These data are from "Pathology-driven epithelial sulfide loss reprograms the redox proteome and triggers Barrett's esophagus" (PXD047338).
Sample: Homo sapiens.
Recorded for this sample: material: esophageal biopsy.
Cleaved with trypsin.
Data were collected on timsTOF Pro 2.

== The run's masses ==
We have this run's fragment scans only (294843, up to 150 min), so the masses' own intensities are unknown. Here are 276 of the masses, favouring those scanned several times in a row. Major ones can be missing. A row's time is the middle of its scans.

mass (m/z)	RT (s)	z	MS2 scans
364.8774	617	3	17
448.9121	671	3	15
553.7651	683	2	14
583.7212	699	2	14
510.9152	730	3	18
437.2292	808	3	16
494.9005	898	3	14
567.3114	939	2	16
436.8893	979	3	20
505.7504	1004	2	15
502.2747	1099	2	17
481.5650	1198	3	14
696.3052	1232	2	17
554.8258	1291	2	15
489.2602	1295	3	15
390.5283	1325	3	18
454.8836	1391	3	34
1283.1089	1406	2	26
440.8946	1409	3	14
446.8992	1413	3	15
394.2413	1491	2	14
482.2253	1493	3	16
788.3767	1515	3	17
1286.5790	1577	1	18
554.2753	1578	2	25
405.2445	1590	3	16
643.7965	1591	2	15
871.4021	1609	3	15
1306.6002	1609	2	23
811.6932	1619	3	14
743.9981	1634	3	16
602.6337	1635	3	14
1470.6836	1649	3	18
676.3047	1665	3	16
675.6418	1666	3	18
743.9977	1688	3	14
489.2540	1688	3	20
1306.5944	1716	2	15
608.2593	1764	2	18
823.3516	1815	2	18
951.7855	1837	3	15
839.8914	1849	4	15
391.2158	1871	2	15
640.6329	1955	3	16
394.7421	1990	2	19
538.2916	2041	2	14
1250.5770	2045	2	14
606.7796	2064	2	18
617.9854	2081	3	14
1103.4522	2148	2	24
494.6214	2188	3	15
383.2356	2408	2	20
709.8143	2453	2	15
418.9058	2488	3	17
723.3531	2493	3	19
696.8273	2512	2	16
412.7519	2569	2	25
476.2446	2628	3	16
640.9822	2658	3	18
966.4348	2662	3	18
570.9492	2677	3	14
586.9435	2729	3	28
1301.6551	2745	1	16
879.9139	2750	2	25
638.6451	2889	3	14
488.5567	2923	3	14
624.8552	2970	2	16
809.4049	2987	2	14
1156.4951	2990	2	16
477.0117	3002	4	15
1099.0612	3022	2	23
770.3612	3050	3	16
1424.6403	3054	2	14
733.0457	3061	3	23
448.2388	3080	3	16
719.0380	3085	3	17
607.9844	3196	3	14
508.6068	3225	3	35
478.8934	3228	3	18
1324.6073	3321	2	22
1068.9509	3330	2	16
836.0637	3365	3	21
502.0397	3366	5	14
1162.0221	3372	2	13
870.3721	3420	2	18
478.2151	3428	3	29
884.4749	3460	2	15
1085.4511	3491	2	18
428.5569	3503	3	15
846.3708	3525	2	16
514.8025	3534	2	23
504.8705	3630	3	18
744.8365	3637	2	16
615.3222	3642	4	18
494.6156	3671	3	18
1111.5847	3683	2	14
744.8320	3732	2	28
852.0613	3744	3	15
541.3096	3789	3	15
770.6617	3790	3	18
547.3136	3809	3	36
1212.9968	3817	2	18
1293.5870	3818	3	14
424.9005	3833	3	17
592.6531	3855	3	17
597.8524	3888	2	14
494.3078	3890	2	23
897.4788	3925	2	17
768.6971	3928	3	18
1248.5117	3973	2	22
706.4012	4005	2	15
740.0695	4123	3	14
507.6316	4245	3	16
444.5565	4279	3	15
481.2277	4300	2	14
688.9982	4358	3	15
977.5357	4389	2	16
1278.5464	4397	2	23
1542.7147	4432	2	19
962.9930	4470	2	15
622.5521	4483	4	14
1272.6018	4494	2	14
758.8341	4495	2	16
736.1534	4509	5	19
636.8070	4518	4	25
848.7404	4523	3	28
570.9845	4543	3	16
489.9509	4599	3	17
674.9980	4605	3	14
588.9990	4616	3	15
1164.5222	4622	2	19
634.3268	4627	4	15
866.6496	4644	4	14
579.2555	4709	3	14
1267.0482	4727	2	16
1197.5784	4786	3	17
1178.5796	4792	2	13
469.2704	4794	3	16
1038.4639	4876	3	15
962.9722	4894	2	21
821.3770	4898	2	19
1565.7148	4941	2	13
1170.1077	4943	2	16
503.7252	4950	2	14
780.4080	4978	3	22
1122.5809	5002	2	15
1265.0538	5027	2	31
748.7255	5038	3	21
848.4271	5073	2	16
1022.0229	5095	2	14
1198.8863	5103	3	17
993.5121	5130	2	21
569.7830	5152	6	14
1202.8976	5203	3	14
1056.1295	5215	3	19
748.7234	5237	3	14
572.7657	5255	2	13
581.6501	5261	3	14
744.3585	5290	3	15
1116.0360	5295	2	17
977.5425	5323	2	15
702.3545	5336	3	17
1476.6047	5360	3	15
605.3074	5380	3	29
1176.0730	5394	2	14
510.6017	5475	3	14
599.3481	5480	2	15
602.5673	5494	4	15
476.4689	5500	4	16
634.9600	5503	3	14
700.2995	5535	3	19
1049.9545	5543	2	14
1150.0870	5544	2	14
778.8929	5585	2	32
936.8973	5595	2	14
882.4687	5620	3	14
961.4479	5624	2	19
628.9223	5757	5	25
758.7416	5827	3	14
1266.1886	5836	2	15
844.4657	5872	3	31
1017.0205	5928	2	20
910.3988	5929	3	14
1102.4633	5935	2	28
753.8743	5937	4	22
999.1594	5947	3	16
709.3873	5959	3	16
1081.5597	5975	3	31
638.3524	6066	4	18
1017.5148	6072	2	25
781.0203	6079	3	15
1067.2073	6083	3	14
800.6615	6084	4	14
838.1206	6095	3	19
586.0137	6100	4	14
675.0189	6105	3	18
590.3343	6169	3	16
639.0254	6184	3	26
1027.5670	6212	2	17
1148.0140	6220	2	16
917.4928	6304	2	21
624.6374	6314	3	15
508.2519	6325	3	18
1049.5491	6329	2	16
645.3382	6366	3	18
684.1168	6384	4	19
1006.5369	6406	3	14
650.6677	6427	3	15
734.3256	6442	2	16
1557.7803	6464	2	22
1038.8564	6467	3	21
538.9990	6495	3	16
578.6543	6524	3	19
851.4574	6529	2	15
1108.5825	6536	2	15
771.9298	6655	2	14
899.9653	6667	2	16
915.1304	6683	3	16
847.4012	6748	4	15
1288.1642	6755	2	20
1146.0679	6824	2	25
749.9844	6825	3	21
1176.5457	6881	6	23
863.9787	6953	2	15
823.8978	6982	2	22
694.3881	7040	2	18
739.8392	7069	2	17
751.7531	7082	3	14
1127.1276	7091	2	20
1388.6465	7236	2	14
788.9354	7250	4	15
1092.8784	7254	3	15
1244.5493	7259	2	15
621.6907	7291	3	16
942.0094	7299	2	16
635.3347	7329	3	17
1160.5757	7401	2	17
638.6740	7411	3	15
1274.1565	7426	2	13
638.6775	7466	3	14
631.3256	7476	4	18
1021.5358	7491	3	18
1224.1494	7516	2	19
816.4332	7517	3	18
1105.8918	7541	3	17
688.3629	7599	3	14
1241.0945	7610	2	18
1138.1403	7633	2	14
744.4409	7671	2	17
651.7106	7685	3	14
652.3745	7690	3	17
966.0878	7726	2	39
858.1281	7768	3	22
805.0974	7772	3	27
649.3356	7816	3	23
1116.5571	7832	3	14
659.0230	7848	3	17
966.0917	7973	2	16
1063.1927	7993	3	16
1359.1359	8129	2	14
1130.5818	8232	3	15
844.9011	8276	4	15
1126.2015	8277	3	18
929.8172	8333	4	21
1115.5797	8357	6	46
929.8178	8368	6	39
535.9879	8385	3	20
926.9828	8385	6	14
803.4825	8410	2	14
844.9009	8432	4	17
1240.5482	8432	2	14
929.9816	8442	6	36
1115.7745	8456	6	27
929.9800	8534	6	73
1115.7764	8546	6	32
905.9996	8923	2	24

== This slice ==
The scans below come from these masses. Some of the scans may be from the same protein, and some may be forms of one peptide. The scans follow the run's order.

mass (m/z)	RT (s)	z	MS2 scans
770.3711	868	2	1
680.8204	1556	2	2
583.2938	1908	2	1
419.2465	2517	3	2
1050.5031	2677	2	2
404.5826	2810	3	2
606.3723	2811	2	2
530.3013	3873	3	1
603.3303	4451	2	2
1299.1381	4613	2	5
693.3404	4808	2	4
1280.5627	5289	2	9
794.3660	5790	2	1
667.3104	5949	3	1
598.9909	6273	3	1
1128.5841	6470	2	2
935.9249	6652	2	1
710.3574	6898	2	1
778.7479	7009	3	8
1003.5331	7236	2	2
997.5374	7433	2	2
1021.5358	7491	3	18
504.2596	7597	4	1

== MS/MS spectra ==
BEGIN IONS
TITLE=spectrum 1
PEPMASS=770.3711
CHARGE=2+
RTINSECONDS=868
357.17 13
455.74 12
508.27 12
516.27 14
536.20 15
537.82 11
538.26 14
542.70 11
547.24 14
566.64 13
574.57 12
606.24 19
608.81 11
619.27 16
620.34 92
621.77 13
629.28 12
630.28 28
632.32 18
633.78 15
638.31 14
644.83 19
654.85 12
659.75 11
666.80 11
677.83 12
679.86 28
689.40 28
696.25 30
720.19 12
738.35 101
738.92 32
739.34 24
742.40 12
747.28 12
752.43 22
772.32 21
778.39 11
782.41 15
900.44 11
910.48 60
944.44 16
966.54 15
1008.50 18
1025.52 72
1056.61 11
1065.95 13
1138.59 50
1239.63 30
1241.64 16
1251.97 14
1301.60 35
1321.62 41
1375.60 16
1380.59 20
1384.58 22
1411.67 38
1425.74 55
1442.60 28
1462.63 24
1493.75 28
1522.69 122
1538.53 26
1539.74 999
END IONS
Fragment ions: none
Proposed peptides: unknown

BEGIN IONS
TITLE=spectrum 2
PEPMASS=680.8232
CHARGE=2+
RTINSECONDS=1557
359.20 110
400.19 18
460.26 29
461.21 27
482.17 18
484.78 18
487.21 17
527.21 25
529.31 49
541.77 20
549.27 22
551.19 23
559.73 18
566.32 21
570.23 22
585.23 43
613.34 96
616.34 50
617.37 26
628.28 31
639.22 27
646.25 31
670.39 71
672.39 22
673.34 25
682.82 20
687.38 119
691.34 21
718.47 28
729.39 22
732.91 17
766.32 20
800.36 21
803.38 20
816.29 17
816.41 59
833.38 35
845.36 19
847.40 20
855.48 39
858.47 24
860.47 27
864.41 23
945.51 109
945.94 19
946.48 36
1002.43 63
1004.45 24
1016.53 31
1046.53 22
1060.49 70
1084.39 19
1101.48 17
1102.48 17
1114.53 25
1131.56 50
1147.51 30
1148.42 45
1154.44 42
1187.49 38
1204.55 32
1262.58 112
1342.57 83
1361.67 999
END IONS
Fragment ions: 687.38 is y7, 359.20 is y3, 1060.49 is y10, 1002.43 is b11, 816.41 is y8, 616.34 is y6, 529.31 is y5, 1187.49 is y12-17, 1204.55 is y12, 1147.51 is y11, 527.21 is b6-18
Proposed peptides:
- VGGSDEEASGIPSR (prob. 0.99)
Source protein: Suppressor of SWI4 1 homolog (PPAN, Q9NQ55)

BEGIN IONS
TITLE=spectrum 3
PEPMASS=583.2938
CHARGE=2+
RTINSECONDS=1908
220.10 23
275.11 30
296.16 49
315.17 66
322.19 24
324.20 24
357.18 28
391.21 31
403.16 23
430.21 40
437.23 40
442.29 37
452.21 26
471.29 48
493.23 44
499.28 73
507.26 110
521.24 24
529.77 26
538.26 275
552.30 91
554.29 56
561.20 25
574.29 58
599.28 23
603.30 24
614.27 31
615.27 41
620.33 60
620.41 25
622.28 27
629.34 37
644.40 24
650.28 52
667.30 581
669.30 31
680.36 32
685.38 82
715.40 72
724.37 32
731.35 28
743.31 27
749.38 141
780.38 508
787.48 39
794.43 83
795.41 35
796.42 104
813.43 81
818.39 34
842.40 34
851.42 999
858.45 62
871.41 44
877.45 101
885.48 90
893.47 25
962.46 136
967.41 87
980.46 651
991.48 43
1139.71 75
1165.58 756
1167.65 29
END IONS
Fragment ions: 851.42 is y7, 1165.58 is precursor, 980.46 is y8, 667.30 is y5, 780.38 is y6, 538.26 is y4, 962.46 is y8-18, 499.28 is b5, 315.17 is b3, 574.29 is precursor-18^2+, 650.28 is y5-17, 471.29 is a5, 991.48 is b9, 322.19 is y2, 521.24 is y4-17
Proposed peptides:
- GKEALESEFR (prob. 0.99)
Source protein: Exocyst complex component 7 (EXOC7, Q9UPT5)

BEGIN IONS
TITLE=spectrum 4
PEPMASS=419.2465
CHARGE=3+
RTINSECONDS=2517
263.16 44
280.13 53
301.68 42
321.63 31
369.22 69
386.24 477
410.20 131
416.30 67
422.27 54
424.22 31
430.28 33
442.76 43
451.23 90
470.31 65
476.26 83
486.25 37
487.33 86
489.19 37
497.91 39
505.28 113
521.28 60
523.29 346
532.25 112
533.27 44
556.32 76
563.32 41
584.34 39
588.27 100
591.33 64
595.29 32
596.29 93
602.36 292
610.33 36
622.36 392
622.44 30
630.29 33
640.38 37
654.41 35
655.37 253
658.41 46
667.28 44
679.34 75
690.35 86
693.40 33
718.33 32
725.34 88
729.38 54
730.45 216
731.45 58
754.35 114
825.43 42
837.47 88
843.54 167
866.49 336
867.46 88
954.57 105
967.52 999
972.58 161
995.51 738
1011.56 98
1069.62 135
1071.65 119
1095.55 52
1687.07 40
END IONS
Fragment ions: 602.36 is y5, 730.45 is y6, 843.54 is y7, 972.58 is y8, 1069.62 is y9, 954.57 is y8-18, 487.33 is y4, 416.30 is y3, 470.31 is y4-17, 422.27 is y7^2+, 301.68 is y5^2+, 584.34 is y5-18
Proposed peptides:
- SVPELKDALKR (prob. 0.99)
Source protein: Ubiquitin carboxyl-terminal hydrolase 14 (USP14, P54578)

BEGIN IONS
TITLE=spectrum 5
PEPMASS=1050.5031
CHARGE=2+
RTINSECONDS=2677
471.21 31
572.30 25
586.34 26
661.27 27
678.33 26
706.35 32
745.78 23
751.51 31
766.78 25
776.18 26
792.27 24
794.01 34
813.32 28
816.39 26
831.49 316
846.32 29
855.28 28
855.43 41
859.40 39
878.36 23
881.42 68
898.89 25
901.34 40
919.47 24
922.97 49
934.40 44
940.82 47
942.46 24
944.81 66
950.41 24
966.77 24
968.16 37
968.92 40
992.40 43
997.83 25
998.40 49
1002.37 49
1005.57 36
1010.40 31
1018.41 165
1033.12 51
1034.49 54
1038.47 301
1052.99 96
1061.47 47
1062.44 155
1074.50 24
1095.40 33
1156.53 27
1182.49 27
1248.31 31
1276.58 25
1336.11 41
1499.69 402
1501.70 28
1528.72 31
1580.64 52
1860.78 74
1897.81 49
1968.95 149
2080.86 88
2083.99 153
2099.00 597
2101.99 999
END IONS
Fragment ions: 1968.95 is b20, 1528.72 is b15, 1501.70 is y16, 678.33 is b6-18, 572.30 is y6, 942.46 is y10-17, 919.47 is y19-18^2+
Proposed peptides:
- M(ox)PPRTPAEASSTGQTGPQSAL (prob. 0.35)
Source protein: Small ribosomal subunit protein mS40 (MRPS18B, Q9Y676), if the peptide is right

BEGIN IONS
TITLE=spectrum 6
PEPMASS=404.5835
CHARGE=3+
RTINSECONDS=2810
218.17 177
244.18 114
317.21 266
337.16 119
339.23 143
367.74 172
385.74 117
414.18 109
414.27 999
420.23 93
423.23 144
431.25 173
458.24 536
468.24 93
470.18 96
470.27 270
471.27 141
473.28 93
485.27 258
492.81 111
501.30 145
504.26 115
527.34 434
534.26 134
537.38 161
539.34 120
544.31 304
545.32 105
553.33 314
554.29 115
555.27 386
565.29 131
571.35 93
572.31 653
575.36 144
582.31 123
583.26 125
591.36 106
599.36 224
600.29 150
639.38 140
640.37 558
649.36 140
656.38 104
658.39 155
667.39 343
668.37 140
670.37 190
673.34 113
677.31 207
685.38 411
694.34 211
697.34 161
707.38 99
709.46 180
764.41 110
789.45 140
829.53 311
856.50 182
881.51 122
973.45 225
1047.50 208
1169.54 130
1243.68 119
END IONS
Fragment ions: 414.27 is y4, 572.31 is b5, 685.38 is b6, 555.27 is b5-17, 667.39 is b6-18, 544.31 is a5, 485.27 is b4, 856.50 is y8, 709.46 is y7-18, 668.37 is b6-17, 554.29 is b5-18, 492.81 is y9^2+, 468.24 is b4-17
Proposed peptides:
- INKESLLPVAK (prob. 0.99)
Source protein: UTP--glucose-1-phosphate uridylyltransferase (UGP2, Q16851)

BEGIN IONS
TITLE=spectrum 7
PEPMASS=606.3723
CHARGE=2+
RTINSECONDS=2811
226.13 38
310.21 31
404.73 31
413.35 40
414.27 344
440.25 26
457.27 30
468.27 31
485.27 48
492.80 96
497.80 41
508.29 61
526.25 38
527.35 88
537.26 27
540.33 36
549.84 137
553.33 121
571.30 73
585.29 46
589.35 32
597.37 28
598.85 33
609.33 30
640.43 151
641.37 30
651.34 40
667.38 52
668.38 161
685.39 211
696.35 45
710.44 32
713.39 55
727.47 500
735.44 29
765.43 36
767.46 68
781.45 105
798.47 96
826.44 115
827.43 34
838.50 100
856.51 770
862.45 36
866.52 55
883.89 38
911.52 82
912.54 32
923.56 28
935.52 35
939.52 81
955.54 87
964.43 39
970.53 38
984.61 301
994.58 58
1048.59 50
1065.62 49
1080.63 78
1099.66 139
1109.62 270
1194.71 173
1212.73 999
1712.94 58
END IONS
The same neutral mass as scan 6, in a different charge state and at about the same time. Recurring here: that scan's b4, b6, y4, y8 and y9^2+.
Fragment ions: 856.51 is y8, 727.47 is y7, 414.27 is y4, 984.61 is y9, 685.39 is b6, 640.43 is y6, 549.84 is y10^2+, 781.45 is b7-17, 838.50 is y8-18, 798.47 is b7, 492.80 is y9^2+, 527.35 is y5, 1080.63 is y10-18, 994.58 is b9, 667.38 is b6-18, 1048.59 is b10-17, 1065.62 is b10, 485.27 is b4, 497.80 is b9^2+, 710.44 is y7-17, 597.37 is precursor-18^2+
Proposed peptides:
- INKESLLPVAK (prob. 0.99)
Source protein: UTP--glucose-1-phosphate uridylyltransferase (UGP2, Q16851)

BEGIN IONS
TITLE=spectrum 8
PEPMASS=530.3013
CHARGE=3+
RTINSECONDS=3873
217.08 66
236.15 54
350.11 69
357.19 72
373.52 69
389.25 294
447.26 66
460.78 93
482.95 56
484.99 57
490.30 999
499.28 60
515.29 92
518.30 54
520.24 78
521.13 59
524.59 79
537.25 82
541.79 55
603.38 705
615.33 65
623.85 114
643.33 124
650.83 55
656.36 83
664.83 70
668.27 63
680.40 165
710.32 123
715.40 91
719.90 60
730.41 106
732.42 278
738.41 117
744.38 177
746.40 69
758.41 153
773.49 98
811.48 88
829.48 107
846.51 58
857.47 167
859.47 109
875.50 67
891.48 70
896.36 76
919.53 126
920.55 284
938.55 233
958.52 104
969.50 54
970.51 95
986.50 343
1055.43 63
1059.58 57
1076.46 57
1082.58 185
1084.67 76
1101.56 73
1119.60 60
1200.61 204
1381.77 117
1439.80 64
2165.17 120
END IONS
Fragment ions: 490.30 is y4, 603.38 is y5, 986.50 is b9, 389.25 is y3, 732.42 is y6, 1082.58 is b10-17, 744.38 is b7, 857.47 is b8, 680.40 is y12^2+, 623.85 is y11^2+, 829.48 is a8, 958.52 is a9, 715.40 is y6-17, 1101.56 is y10-17, 217.08 is internal SE, 615.33 is y11-17^2+, 541.79 is b10-17^2+
Proposed peptides:
- TQLKGSELEITLTR (prob. 0.99)
Source protein: Isoleucine--tRNA ligase, cytoplasmic (IARS1, P41252)

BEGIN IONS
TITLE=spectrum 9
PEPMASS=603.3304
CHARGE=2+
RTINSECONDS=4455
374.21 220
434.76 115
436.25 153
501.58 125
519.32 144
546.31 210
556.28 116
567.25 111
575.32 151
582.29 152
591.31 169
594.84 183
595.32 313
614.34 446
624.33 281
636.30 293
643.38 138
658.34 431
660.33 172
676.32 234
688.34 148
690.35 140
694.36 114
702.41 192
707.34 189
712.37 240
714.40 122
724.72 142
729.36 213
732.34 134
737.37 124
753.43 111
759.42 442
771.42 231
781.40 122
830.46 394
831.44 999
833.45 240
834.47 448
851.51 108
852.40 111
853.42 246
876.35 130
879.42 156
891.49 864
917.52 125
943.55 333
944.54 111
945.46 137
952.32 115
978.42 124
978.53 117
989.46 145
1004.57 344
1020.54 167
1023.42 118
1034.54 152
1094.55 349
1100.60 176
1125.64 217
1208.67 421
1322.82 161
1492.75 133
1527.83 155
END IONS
Fragment ions: 759.42 is y9, 830.46 is y10, 943.55 is y11, 702.41 is y8, 660.33 is b7
Proposed peptides:
- DFLAGGVAAAVSK (prob. 0.85)
Source protein: ADP/ATP translocase 1 (SLC25A4, P12235)

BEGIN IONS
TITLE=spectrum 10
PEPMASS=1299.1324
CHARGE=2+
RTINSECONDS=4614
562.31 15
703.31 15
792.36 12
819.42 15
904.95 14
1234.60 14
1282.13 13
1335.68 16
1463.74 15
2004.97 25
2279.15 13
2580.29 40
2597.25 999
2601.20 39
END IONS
Fragment ions: 1335.68 is y14, 819.42 is y9, 1463.74 is y15, 562.31 is y6, 703.31 is b7-18, 792.36 is b8
Proposed peptides:
- N(deam)GFSSVQATQLQTTQSVEGATGSAVK (prob. 0.40)
- NGFSSVQ(deam)ATQLQTTQSVEGATGSAVK (prob. 0.15)
Positional isomers that this scan does not fully resolve.
Source protein: Ubiquitin-associated protein 2-like (UBAP2L, Q14157), if the peptide is right

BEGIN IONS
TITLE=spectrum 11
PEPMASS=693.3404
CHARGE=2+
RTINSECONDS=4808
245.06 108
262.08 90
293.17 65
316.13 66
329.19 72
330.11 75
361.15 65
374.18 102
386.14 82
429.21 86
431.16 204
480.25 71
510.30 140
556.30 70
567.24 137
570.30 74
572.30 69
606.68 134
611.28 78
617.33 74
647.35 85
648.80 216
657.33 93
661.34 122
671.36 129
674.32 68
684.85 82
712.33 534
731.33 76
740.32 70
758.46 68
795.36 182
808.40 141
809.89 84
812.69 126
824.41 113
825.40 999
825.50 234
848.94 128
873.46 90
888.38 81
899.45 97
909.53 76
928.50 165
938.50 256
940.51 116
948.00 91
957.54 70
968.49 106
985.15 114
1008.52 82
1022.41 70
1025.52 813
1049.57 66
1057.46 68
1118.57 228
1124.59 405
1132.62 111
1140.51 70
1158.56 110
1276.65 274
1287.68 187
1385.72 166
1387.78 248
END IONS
Fragment ions: 825.40 is y7, 1025.52 is y9, 712.33 is y6, 1124.59 is y10, 938.50 is y8, 431.16 is b4-17, 661.34 is precursor-64^2+, 245.06 is b2-17, 657.33 is b6-17, 262.08 is b2, 361.15 is b3
Proposed peptides:
- NM(ox)VSILSSFESR (prob. 0.90)
Source protein: Exocyst complex component 7 (EXOC7, Q9UPT5)

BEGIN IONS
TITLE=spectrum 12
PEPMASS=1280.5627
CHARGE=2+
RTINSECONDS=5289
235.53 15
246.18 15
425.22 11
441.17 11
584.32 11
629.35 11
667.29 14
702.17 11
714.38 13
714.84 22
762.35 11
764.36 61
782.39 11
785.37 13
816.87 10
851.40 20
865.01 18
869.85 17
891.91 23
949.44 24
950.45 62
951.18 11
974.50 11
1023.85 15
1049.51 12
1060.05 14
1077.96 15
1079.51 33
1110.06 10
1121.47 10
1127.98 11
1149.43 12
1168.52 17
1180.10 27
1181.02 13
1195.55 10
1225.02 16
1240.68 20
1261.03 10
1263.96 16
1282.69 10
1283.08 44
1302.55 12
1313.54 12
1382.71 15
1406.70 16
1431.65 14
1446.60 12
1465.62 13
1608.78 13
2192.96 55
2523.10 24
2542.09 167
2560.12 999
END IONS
Fragment ions: 2560.12 is precursor, 764.36 is y6, 2192.96 is y19, 949.44 is y8, 1465.62 is y12, 762.35 is b7-18
Proposed peptides:
- GFYPSDISVEWESNGQPENNYK (prob. 0.60)
Source protein: Immunoglobulin heavy constant gamma 2 (IGHG2, P01859), if the peptide is right

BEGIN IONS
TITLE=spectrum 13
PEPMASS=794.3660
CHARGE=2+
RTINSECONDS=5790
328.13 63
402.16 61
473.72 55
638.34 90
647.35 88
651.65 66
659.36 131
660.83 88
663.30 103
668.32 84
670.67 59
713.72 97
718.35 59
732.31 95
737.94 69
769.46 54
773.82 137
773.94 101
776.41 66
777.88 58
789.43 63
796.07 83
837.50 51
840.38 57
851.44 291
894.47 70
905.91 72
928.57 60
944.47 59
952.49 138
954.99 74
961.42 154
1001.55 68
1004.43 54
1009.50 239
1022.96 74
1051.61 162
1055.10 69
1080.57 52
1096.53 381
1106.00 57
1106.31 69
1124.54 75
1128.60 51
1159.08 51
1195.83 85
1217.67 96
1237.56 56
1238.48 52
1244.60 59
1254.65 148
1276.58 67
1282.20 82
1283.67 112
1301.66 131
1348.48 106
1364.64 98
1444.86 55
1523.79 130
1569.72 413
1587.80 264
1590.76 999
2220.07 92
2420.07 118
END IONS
Fragment ions: 1096.53 is y10, 851.44 is y7, 952.49 is y8, 647.35 is y5, 776.41 is y6-18
Proposed peptides:
- QDTFSGTGFFPLDR (prob. 0.90)
Source protein: Ubiquitin carboxyl-terminal hydrolase 15 (USP15, Q9Y4E8)

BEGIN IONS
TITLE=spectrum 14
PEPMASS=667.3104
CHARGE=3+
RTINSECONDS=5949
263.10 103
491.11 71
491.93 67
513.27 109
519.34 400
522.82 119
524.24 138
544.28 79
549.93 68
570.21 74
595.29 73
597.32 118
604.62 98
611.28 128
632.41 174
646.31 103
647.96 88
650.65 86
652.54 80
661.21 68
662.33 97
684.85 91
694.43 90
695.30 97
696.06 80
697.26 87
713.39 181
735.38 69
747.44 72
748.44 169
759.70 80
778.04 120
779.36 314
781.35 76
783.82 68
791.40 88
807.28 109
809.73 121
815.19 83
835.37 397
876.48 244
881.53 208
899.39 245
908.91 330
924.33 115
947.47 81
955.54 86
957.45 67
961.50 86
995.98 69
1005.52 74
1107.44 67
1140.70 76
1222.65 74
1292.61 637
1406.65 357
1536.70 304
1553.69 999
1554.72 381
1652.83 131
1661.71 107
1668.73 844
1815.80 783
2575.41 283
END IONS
Fragment ions: 1553.69 is y13, 1668.73 is y14, 1815.80 is y15, 1406.65 is y12, 899.39 is y15-18^2+, 876.48 is y7, 632.41 is y5, 263.10 is internal FD, 646.31 is y11^2+, 1005.52 is y8, 747.44 is y6
Proposed peptides:
- ALFDFN(deam)GNDEEDLPFKK (prob. 0.95)
Source protein: Adapter molecule crk (CRK, P46108)

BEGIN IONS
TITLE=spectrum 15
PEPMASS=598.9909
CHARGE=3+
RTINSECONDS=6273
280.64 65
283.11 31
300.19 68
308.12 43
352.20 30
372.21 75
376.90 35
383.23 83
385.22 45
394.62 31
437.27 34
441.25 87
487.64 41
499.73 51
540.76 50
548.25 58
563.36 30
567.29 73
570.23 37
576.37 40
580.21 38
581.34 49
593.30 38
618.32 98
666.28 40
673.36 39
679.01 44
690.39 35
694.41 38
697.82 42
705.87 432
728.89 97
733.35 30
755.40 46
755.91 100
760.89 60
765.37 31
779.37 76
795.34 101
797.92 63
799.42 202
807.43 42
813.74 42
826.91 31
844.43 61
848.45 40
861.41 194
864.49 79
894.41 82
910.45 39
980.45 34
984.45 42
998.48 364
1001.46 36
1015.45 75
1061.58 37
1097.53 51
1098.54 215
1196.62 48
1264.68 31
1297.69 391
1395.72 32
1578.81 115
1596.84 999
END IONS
Fragment ions: 1596.84 is y14, 705.87 is y12^2+, 998.48 is y8, 861.41 is y7, 1578.81 is y14-18, 618.32 is y5, 1097.53 is y9, 499.73 is y8^2+, 540.76 is y9-17^2+, 1196.62 is y10, 755.40 is y13^2+, 848.45 is y15^2+, 673.36 is b12-18^2+, 980.45 is y8-18, 733.35 is y6
Proposed peptides:
- VVSVLTVVHQDWLN(deam)GK (prob. 0.90)
Source protein: Immunoglobulin heavy constant gamma 2 (IGHG2, P01859)

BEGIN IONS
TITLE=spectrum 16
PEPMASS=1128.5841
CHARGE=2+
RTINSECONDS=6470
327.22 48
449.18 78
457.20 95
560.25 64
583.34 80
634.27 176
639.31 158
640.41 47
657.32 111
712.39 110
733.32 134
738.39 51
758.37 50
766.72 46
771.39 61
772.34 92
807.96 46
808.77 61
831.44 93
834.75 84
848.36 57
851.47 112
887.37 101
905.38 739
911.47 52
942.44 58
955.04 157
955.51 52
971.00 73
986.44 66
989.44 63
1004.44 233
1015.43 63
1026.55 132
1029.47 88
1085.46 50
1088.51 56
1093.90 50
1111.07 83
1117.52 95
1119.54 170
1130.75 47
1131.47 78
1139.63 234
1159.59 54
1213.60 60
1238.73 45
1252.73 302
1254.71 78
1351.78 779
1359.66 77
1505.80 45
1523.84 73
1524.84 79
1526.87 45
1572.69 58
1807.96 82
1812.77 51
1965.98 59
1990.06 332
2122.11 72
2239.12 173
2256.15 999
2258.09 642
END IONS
Fragment ions: 2256.15 is precursor, 1351.78 is b12, 905.38 is y9, 1990.06 is b19-18, 1252.73 is b11, 1139.63 is b10, 1004.44 is y10, 634.27 is y6, 733.32 is y7, 1026.55 is b9, 712.39 is b6, 887.37 is y9-18, 1117.52 is y11, 831.44 is b16-18^2+, 1807.96 is b17, 583.34 is b5, 1524.84 is b14 isotope, 449.18 is y4, 1359.66 is y13, 1523.84 is b14, 986.44 is y10-18, 1213.60 is y12-17, 848.36 is y8, 1505.80 is b14-18
Proposed peptides:
- NIILEEGKEILVGDVGQTVDD (prob. 0.99)
Source protein: Cofilin-1 (CFL1, P23528)

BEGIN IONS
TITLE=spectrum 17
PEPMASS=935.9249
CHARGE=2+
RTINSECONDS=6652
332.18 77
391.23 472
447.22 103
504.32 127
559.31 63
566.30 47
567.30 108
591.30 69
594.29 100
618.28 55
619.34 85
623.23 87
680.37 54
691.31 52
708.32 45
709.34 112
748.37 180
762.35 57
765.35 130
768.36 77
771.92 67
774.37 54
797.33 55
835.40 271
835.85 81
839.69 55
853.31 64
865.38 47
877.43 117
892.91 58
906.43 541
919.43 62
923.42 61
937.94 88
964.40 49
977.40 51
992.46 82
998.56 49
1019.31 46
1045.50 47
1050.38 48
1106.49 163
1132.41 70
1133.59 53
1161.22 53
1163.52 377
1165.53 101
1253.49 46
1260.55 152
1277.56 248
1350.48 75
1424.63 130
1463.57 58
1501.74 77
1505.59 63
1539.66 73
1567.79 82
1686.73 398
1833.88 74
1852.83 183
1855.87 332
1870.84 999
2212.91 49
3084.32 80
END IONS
Against scan 14, this peptide measures about 129.07 Da lighter. Shifted by that mass: scan 14's y12 to 1277.56 (y11 here), y13 to 1424.63 (y12 here), y14 to 1539.66 (y13 here), y15 to 1686.73 (y14 here).
Fragment ions: 1870.84 is precursor, 391.23 is y3, 1686.73 is y14, 1163.52 is y10, 1277.56 is y11, 1106.49 is y9, 1260.55 is y11-17, 1424.63 is y12, 765.35 is b7, 504.32 is y4, 877.43 is y7, 447.22 is b4, 594.29 is b5, 619.34 is y5, 992.46 is y8, 1539.66 is y13, 1463.57 is b13-17, 691.31 is b6-17, 977.40 is b9-17, 566.30 is a5
Proposed peptides:
- ALFDFNGNDEEDLPFK (prob. 0.99)
Source protein: Adapter molecule crk (CRK, P46108)

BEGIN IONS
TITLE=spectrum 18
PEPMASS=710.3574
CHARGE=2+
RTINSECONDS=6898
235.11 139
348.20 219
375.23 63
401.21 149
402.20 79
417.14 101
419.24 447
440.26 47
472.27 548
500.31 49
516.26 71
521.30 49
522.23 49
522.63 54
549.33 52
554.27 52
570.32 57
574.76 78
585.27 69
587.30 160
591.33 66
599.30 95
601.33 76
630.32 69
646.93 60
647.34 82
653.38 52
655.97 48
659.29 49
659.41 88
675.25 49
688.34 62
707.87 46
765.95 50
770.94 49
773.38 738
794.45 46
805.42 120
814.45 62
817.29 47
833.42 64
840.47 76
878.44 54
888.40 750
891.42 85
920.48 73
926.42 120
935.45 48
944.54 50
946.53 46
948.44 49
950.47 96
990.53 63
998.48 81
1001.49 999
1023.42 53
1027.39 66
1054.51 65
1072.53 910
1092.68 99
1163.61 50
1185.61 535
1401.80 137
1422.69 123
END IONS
Fragment ions: 1001.49 is y8, 1072.53 is y9, 888.40 is y7, 773.38 is y6, 472.27 is y4, 1185.61 is y10, 419.24 is b4, 348.20 is b3, 587.30 is y5, 401.21 is b4-18, 235.11 is b2, 805.42 is a7, 417.14 is internal DWD, 647.34 is b6, 1054.51 is y9-18, 833.42 is b7, 948.44 is b8
Proposed peptides:
- SFLALDWDPDLK (prob. 0.99)
Source protein: Ubiquitin carboxyl-terminal hydrolase 15 (USP15, Q9Y4E8)

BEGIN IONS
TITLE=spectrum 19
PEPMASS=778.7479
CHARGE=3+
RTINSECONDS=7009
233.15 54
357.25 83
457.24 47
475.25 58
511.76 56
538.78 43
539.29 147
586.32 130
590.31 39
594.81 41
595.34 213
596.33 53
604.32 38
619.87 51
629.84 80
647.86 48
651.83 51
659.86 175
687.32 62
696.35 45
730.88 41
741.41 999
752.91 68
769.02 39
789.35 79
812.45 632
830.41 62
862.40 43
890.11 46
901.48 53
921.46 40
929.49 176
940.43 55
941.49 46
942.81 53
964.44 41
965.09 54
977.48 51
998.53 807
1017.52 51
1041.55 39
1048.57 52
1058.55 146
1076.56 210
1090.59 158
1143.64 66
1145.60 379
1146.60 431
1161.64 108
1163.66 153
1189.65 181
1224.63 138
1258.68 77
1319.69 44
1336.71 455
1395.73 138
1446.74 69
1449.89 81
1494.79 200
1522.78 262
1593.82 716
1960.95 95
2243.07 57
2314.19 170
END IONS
Fragment ions: 741.41 is y7, 998.53 is y9, 1593.82 is b13, 812.45 is y8, 1336.71 is b11, 1146.60 is y10 isotope, 1145.60 is y10, 1522.78 is b12, 595.34 is b10^2+, 1076.56 is b9, 1494.79 is a12, 1189.65 is b10, 929.49 is b8, 659.86 is b11-18^2+, 1058.55 is b9-18, 586.32 is b10-18^2+, 1161.64 is a10, 1960.95 is b17-17, 357.25 is y3, 629.84 is y11^2+, 1258.68 is y11, 752.91 is y13^2+, 830.41 is b7, 475.25 is internal DLVF, 901.48 is b15-18^2+, 1319.69 is b11-17, 538.78 is b9^2+
Proposed peptides:
- ESKKEDLVFIFWAPESAPLK (prob. 0.90)
Source protein: Cofilin-1 (CFL1, P23528) (or a close relative)

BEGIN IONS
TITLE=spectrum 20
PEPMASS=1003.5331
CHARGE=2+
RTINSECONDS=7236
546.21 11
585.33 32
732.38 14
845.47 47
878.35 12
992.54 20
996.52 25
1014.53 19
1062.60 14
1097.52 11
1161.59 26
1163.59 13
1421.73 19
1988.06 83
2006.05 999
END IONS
Fragment ions: 2006.05 is precursor, 845.47 is b7, 585.33 is b5, 1161.59 is y10, 996.52 is y9-18, 992.54 is b8, 1014.53 is y9, 1421.73 is y12, 732.38 is b6
Proposed peptides:
- KEDLVFIFW(ox)APESAPLK (prob. 0.30)
Source protein: Cofilin-1 (CFL1, P23528) (or a close relative), if the peptide is right

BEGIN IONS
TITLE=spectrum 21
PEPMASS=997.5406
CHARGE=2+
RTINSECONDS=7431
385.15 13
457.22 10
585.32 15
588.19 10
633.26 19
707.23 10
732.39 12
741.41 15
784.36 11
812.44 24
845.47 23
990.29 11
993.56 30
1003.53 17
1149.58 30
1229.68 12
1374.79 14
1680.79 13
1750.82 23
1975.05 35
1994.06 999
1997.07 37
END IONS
Fragment ions: 1149.58 is y10, 812.44 is y8, 845.47 is b7, 741.41 is y7, 585.32 is b5, 732.39 is b6
Proposed peptides:
- KEDLVFIFW(kyn)APESAPLK (prob. 0.40)
Source protein: Cofilin-1 (CFL1, P23528) (or a close relative), if the peptide is right

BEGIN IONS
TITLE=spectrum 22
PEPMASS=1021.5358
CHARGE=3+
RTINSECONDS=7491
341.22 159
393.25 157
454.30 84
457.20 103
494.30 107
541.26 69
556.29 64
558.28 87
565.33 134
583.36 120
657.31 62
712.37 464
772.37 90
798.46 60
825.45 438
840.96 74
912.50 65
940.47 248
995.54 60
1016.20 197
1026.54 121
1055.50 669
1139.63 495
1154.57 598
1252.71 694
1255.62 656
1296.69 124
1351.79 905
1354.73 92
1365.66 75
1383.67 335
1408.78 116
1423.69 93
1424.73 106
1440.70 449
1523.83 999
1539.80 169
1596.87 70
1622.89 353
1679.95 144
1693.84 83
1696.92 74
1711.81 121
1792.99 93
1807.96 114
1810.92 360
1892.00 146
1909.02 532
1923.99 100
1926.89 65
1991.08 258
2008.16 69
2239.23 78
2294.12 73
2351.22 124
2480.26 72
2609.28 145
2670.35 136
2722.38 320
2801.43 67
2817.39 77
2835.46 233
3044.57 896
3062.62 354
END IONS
Compared with scan 16, this peptide measures about 806.43 Da heavier. Shared peaks include that scan's b9, b10, b11, b12, b14 and b17. Moved by the same mass: that scan's y4 to 1255.62 (y11 here), y6 to 1440.70 (y13 here), y9 to 1711.81 (y16 here), y11 to 1923.99 (y18 here).
Fragment ions: 1523.83 is b14, 1351.79 is b12, 1252.71 is b11, 1055.50 is y9, 1255.62 is y11, 1154.57 is y10, 1909.02 is b18, 1139.63 is b10, 1440.70 is y13, 825.45 is y7, 1622.89 is b15, 1383.67 is y12, 2722.38 is y25, 1991.08 is b19-17, 940.47 is y8, 2835.46 is y26, 341.22 is b3, 393.25 is y3, 1892.00 is b18-17, 2609.28 is y24, 2670.35 is b25, 565.33 is y5, 2351.22 is y22, 1026.54 is b9, 1711.81 is y16, 1807.96 is b17, 494.30 is y4, 1923.99 is y18, 1423.69 is y13-17, 454.30 is b4, 2817.39 is b26, 1365.66 is y12-18, 2480.26 is y23, 995.54 is b19-18^2+
Proposed peptides:
- NIILEEGKEILVGDVGQTVDDPYATFVK (prob. 0.99)
Source protein: Cofilin-1 (CFL1, P23528)

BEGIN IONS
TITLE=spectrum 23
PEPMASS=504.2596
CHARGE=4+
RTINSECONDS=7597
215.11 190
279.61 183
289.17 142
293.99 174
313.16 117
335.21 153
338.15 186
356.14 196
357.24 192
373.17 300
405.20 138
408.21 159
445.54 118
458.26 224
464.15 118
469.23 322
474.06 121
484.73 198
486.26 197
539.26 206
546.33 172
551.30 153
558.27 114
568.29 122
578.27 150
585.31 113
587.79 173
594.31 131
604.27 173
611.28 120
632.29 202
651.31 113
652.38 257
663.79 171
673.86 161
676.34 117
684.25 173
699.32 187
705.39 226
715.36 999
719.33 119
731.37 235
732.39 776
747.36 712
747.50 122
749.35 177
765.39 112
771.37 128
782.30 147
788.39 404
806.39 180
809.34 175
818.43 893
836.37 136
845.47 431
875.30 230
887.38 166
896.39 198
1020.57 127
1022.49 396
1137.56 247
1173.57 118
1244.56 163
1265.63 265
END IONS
Fragment ions: 715.36 is y12^2+, 732.39 is b6, 747.36 is y7-18, 845.47 is b7, 1022.49 is y9, 469.23 is b4-17, 373.17 is b3, 1265.63 is y11-17, 486.26 is b4, 356.14 is b3-17, 357.24 is y3, 673.86 is b11^2+, 594.31 is internal FIFW, 568.29 is b5-17, 765.39 is y7
Proposed peptides:
- KEDLVFIFWAPESAPLK and an aluminium ion in place of three protons (+23.958 Da), position not fixed by the fragments (prob. 0.90)
Source protein: Cofilin-1 (CFL1, P23528) (or a close relative)

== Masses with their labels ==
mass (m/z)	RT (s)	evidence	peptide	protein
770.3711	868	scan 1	unassigned	-
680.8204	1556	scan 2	VGGSDEEASGIPSR	PPAN
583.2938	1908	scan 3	GKEALESEFR	EXOC7
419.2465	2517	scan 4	SVPELKDALKR	USP14
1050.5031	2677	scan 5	M(ox)PPRTPAEASSTGQTGPQSAL (only a guess)	MRPS18B, if the peptide is right
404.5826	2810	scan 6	INKESLLPVAK	UGP2
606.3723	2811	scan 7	INKESLLPVAK	UGP2
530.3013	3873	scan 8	TQLKGSELEITLTR	IARS1
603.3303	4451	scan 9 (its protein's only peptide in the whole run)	DFLAGGVAAAVSK	SLC25A4 (rests on one peptide)
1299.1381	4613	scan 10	N(deam)GFSSVQATQLQTTQSVEGATGSAVK (only a guess)	UBAP2L, if the peptide is right
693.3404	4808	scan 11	NM(ox)VSILSSFESR	EXOC7
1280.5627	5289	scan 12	GFYPSDISVEWESNGQPENNYK (uncertain)	IGHG2, if the peptide is right
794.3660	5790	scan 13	QDTFSGTGFFPLDR	USP15
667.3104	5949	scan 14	ALFDFN(deam)GNDEEDLPFKK	CRK
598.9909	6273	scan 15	VVSVLTVVHQDWLN(deam)GK	IGHG2
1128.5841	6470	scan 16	NIILEEGKEILVGDVGQTVDD	CFL1
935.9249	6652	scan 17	ALFDFNGNDEEDLPFK	CRK
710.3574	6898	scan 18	SFLALDWDPDLK	USP15
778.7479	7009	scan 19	ESKKEDLVFIFWAPESAPLK	CFL1 (or a close relative)
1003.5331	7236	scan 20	KEDLVFIFW(ox)APESAPLK (only a guess)	CFL1 (or a close relative), if the peptide is right
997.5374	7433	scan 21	KEDLVFIFW(kyn)APESAPLK (only a guess)	CFL1 (or a close relative), if the peptide is right
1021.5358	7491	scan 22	NIILEEGKEILVGDVGQTVDDPYATFVK	CFL1
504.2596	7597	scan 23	KEDLVFIFWAPESAPLK + an aluminium ion in place of three protons (+23.958 Da) (site open)	CFL1 (or a close relative)

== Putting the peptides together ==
- Scans 3 and 11: 2 peptides of Exocyst complex component 7 (EXOC7, Q9UPT5). These scans cover residues 41-52 and 146-155 of its 735 residues.
- Scans 13 and 18: 2 peptides of Ubiquitin carboxyl-terminal hydrolase 15 (USP15, Q9Y4E8). These scans cover residues 747-758 and 933-946 of its 981 residues.
- Scans 14 and 17: 2 peptides of Adapter molecule crk (CRK, P46108). These scans cover residues 139-155 of its 304 residues.
- Scans 16, 19, 22 and 23: 4 peptides of Cofilin-1 (CFL1, P23528). These scans cover residues 46-73 and 93-112 of its 166 residues. 2 of the peptides could also come from a close relative. Scans 20 and 21 may belong here too.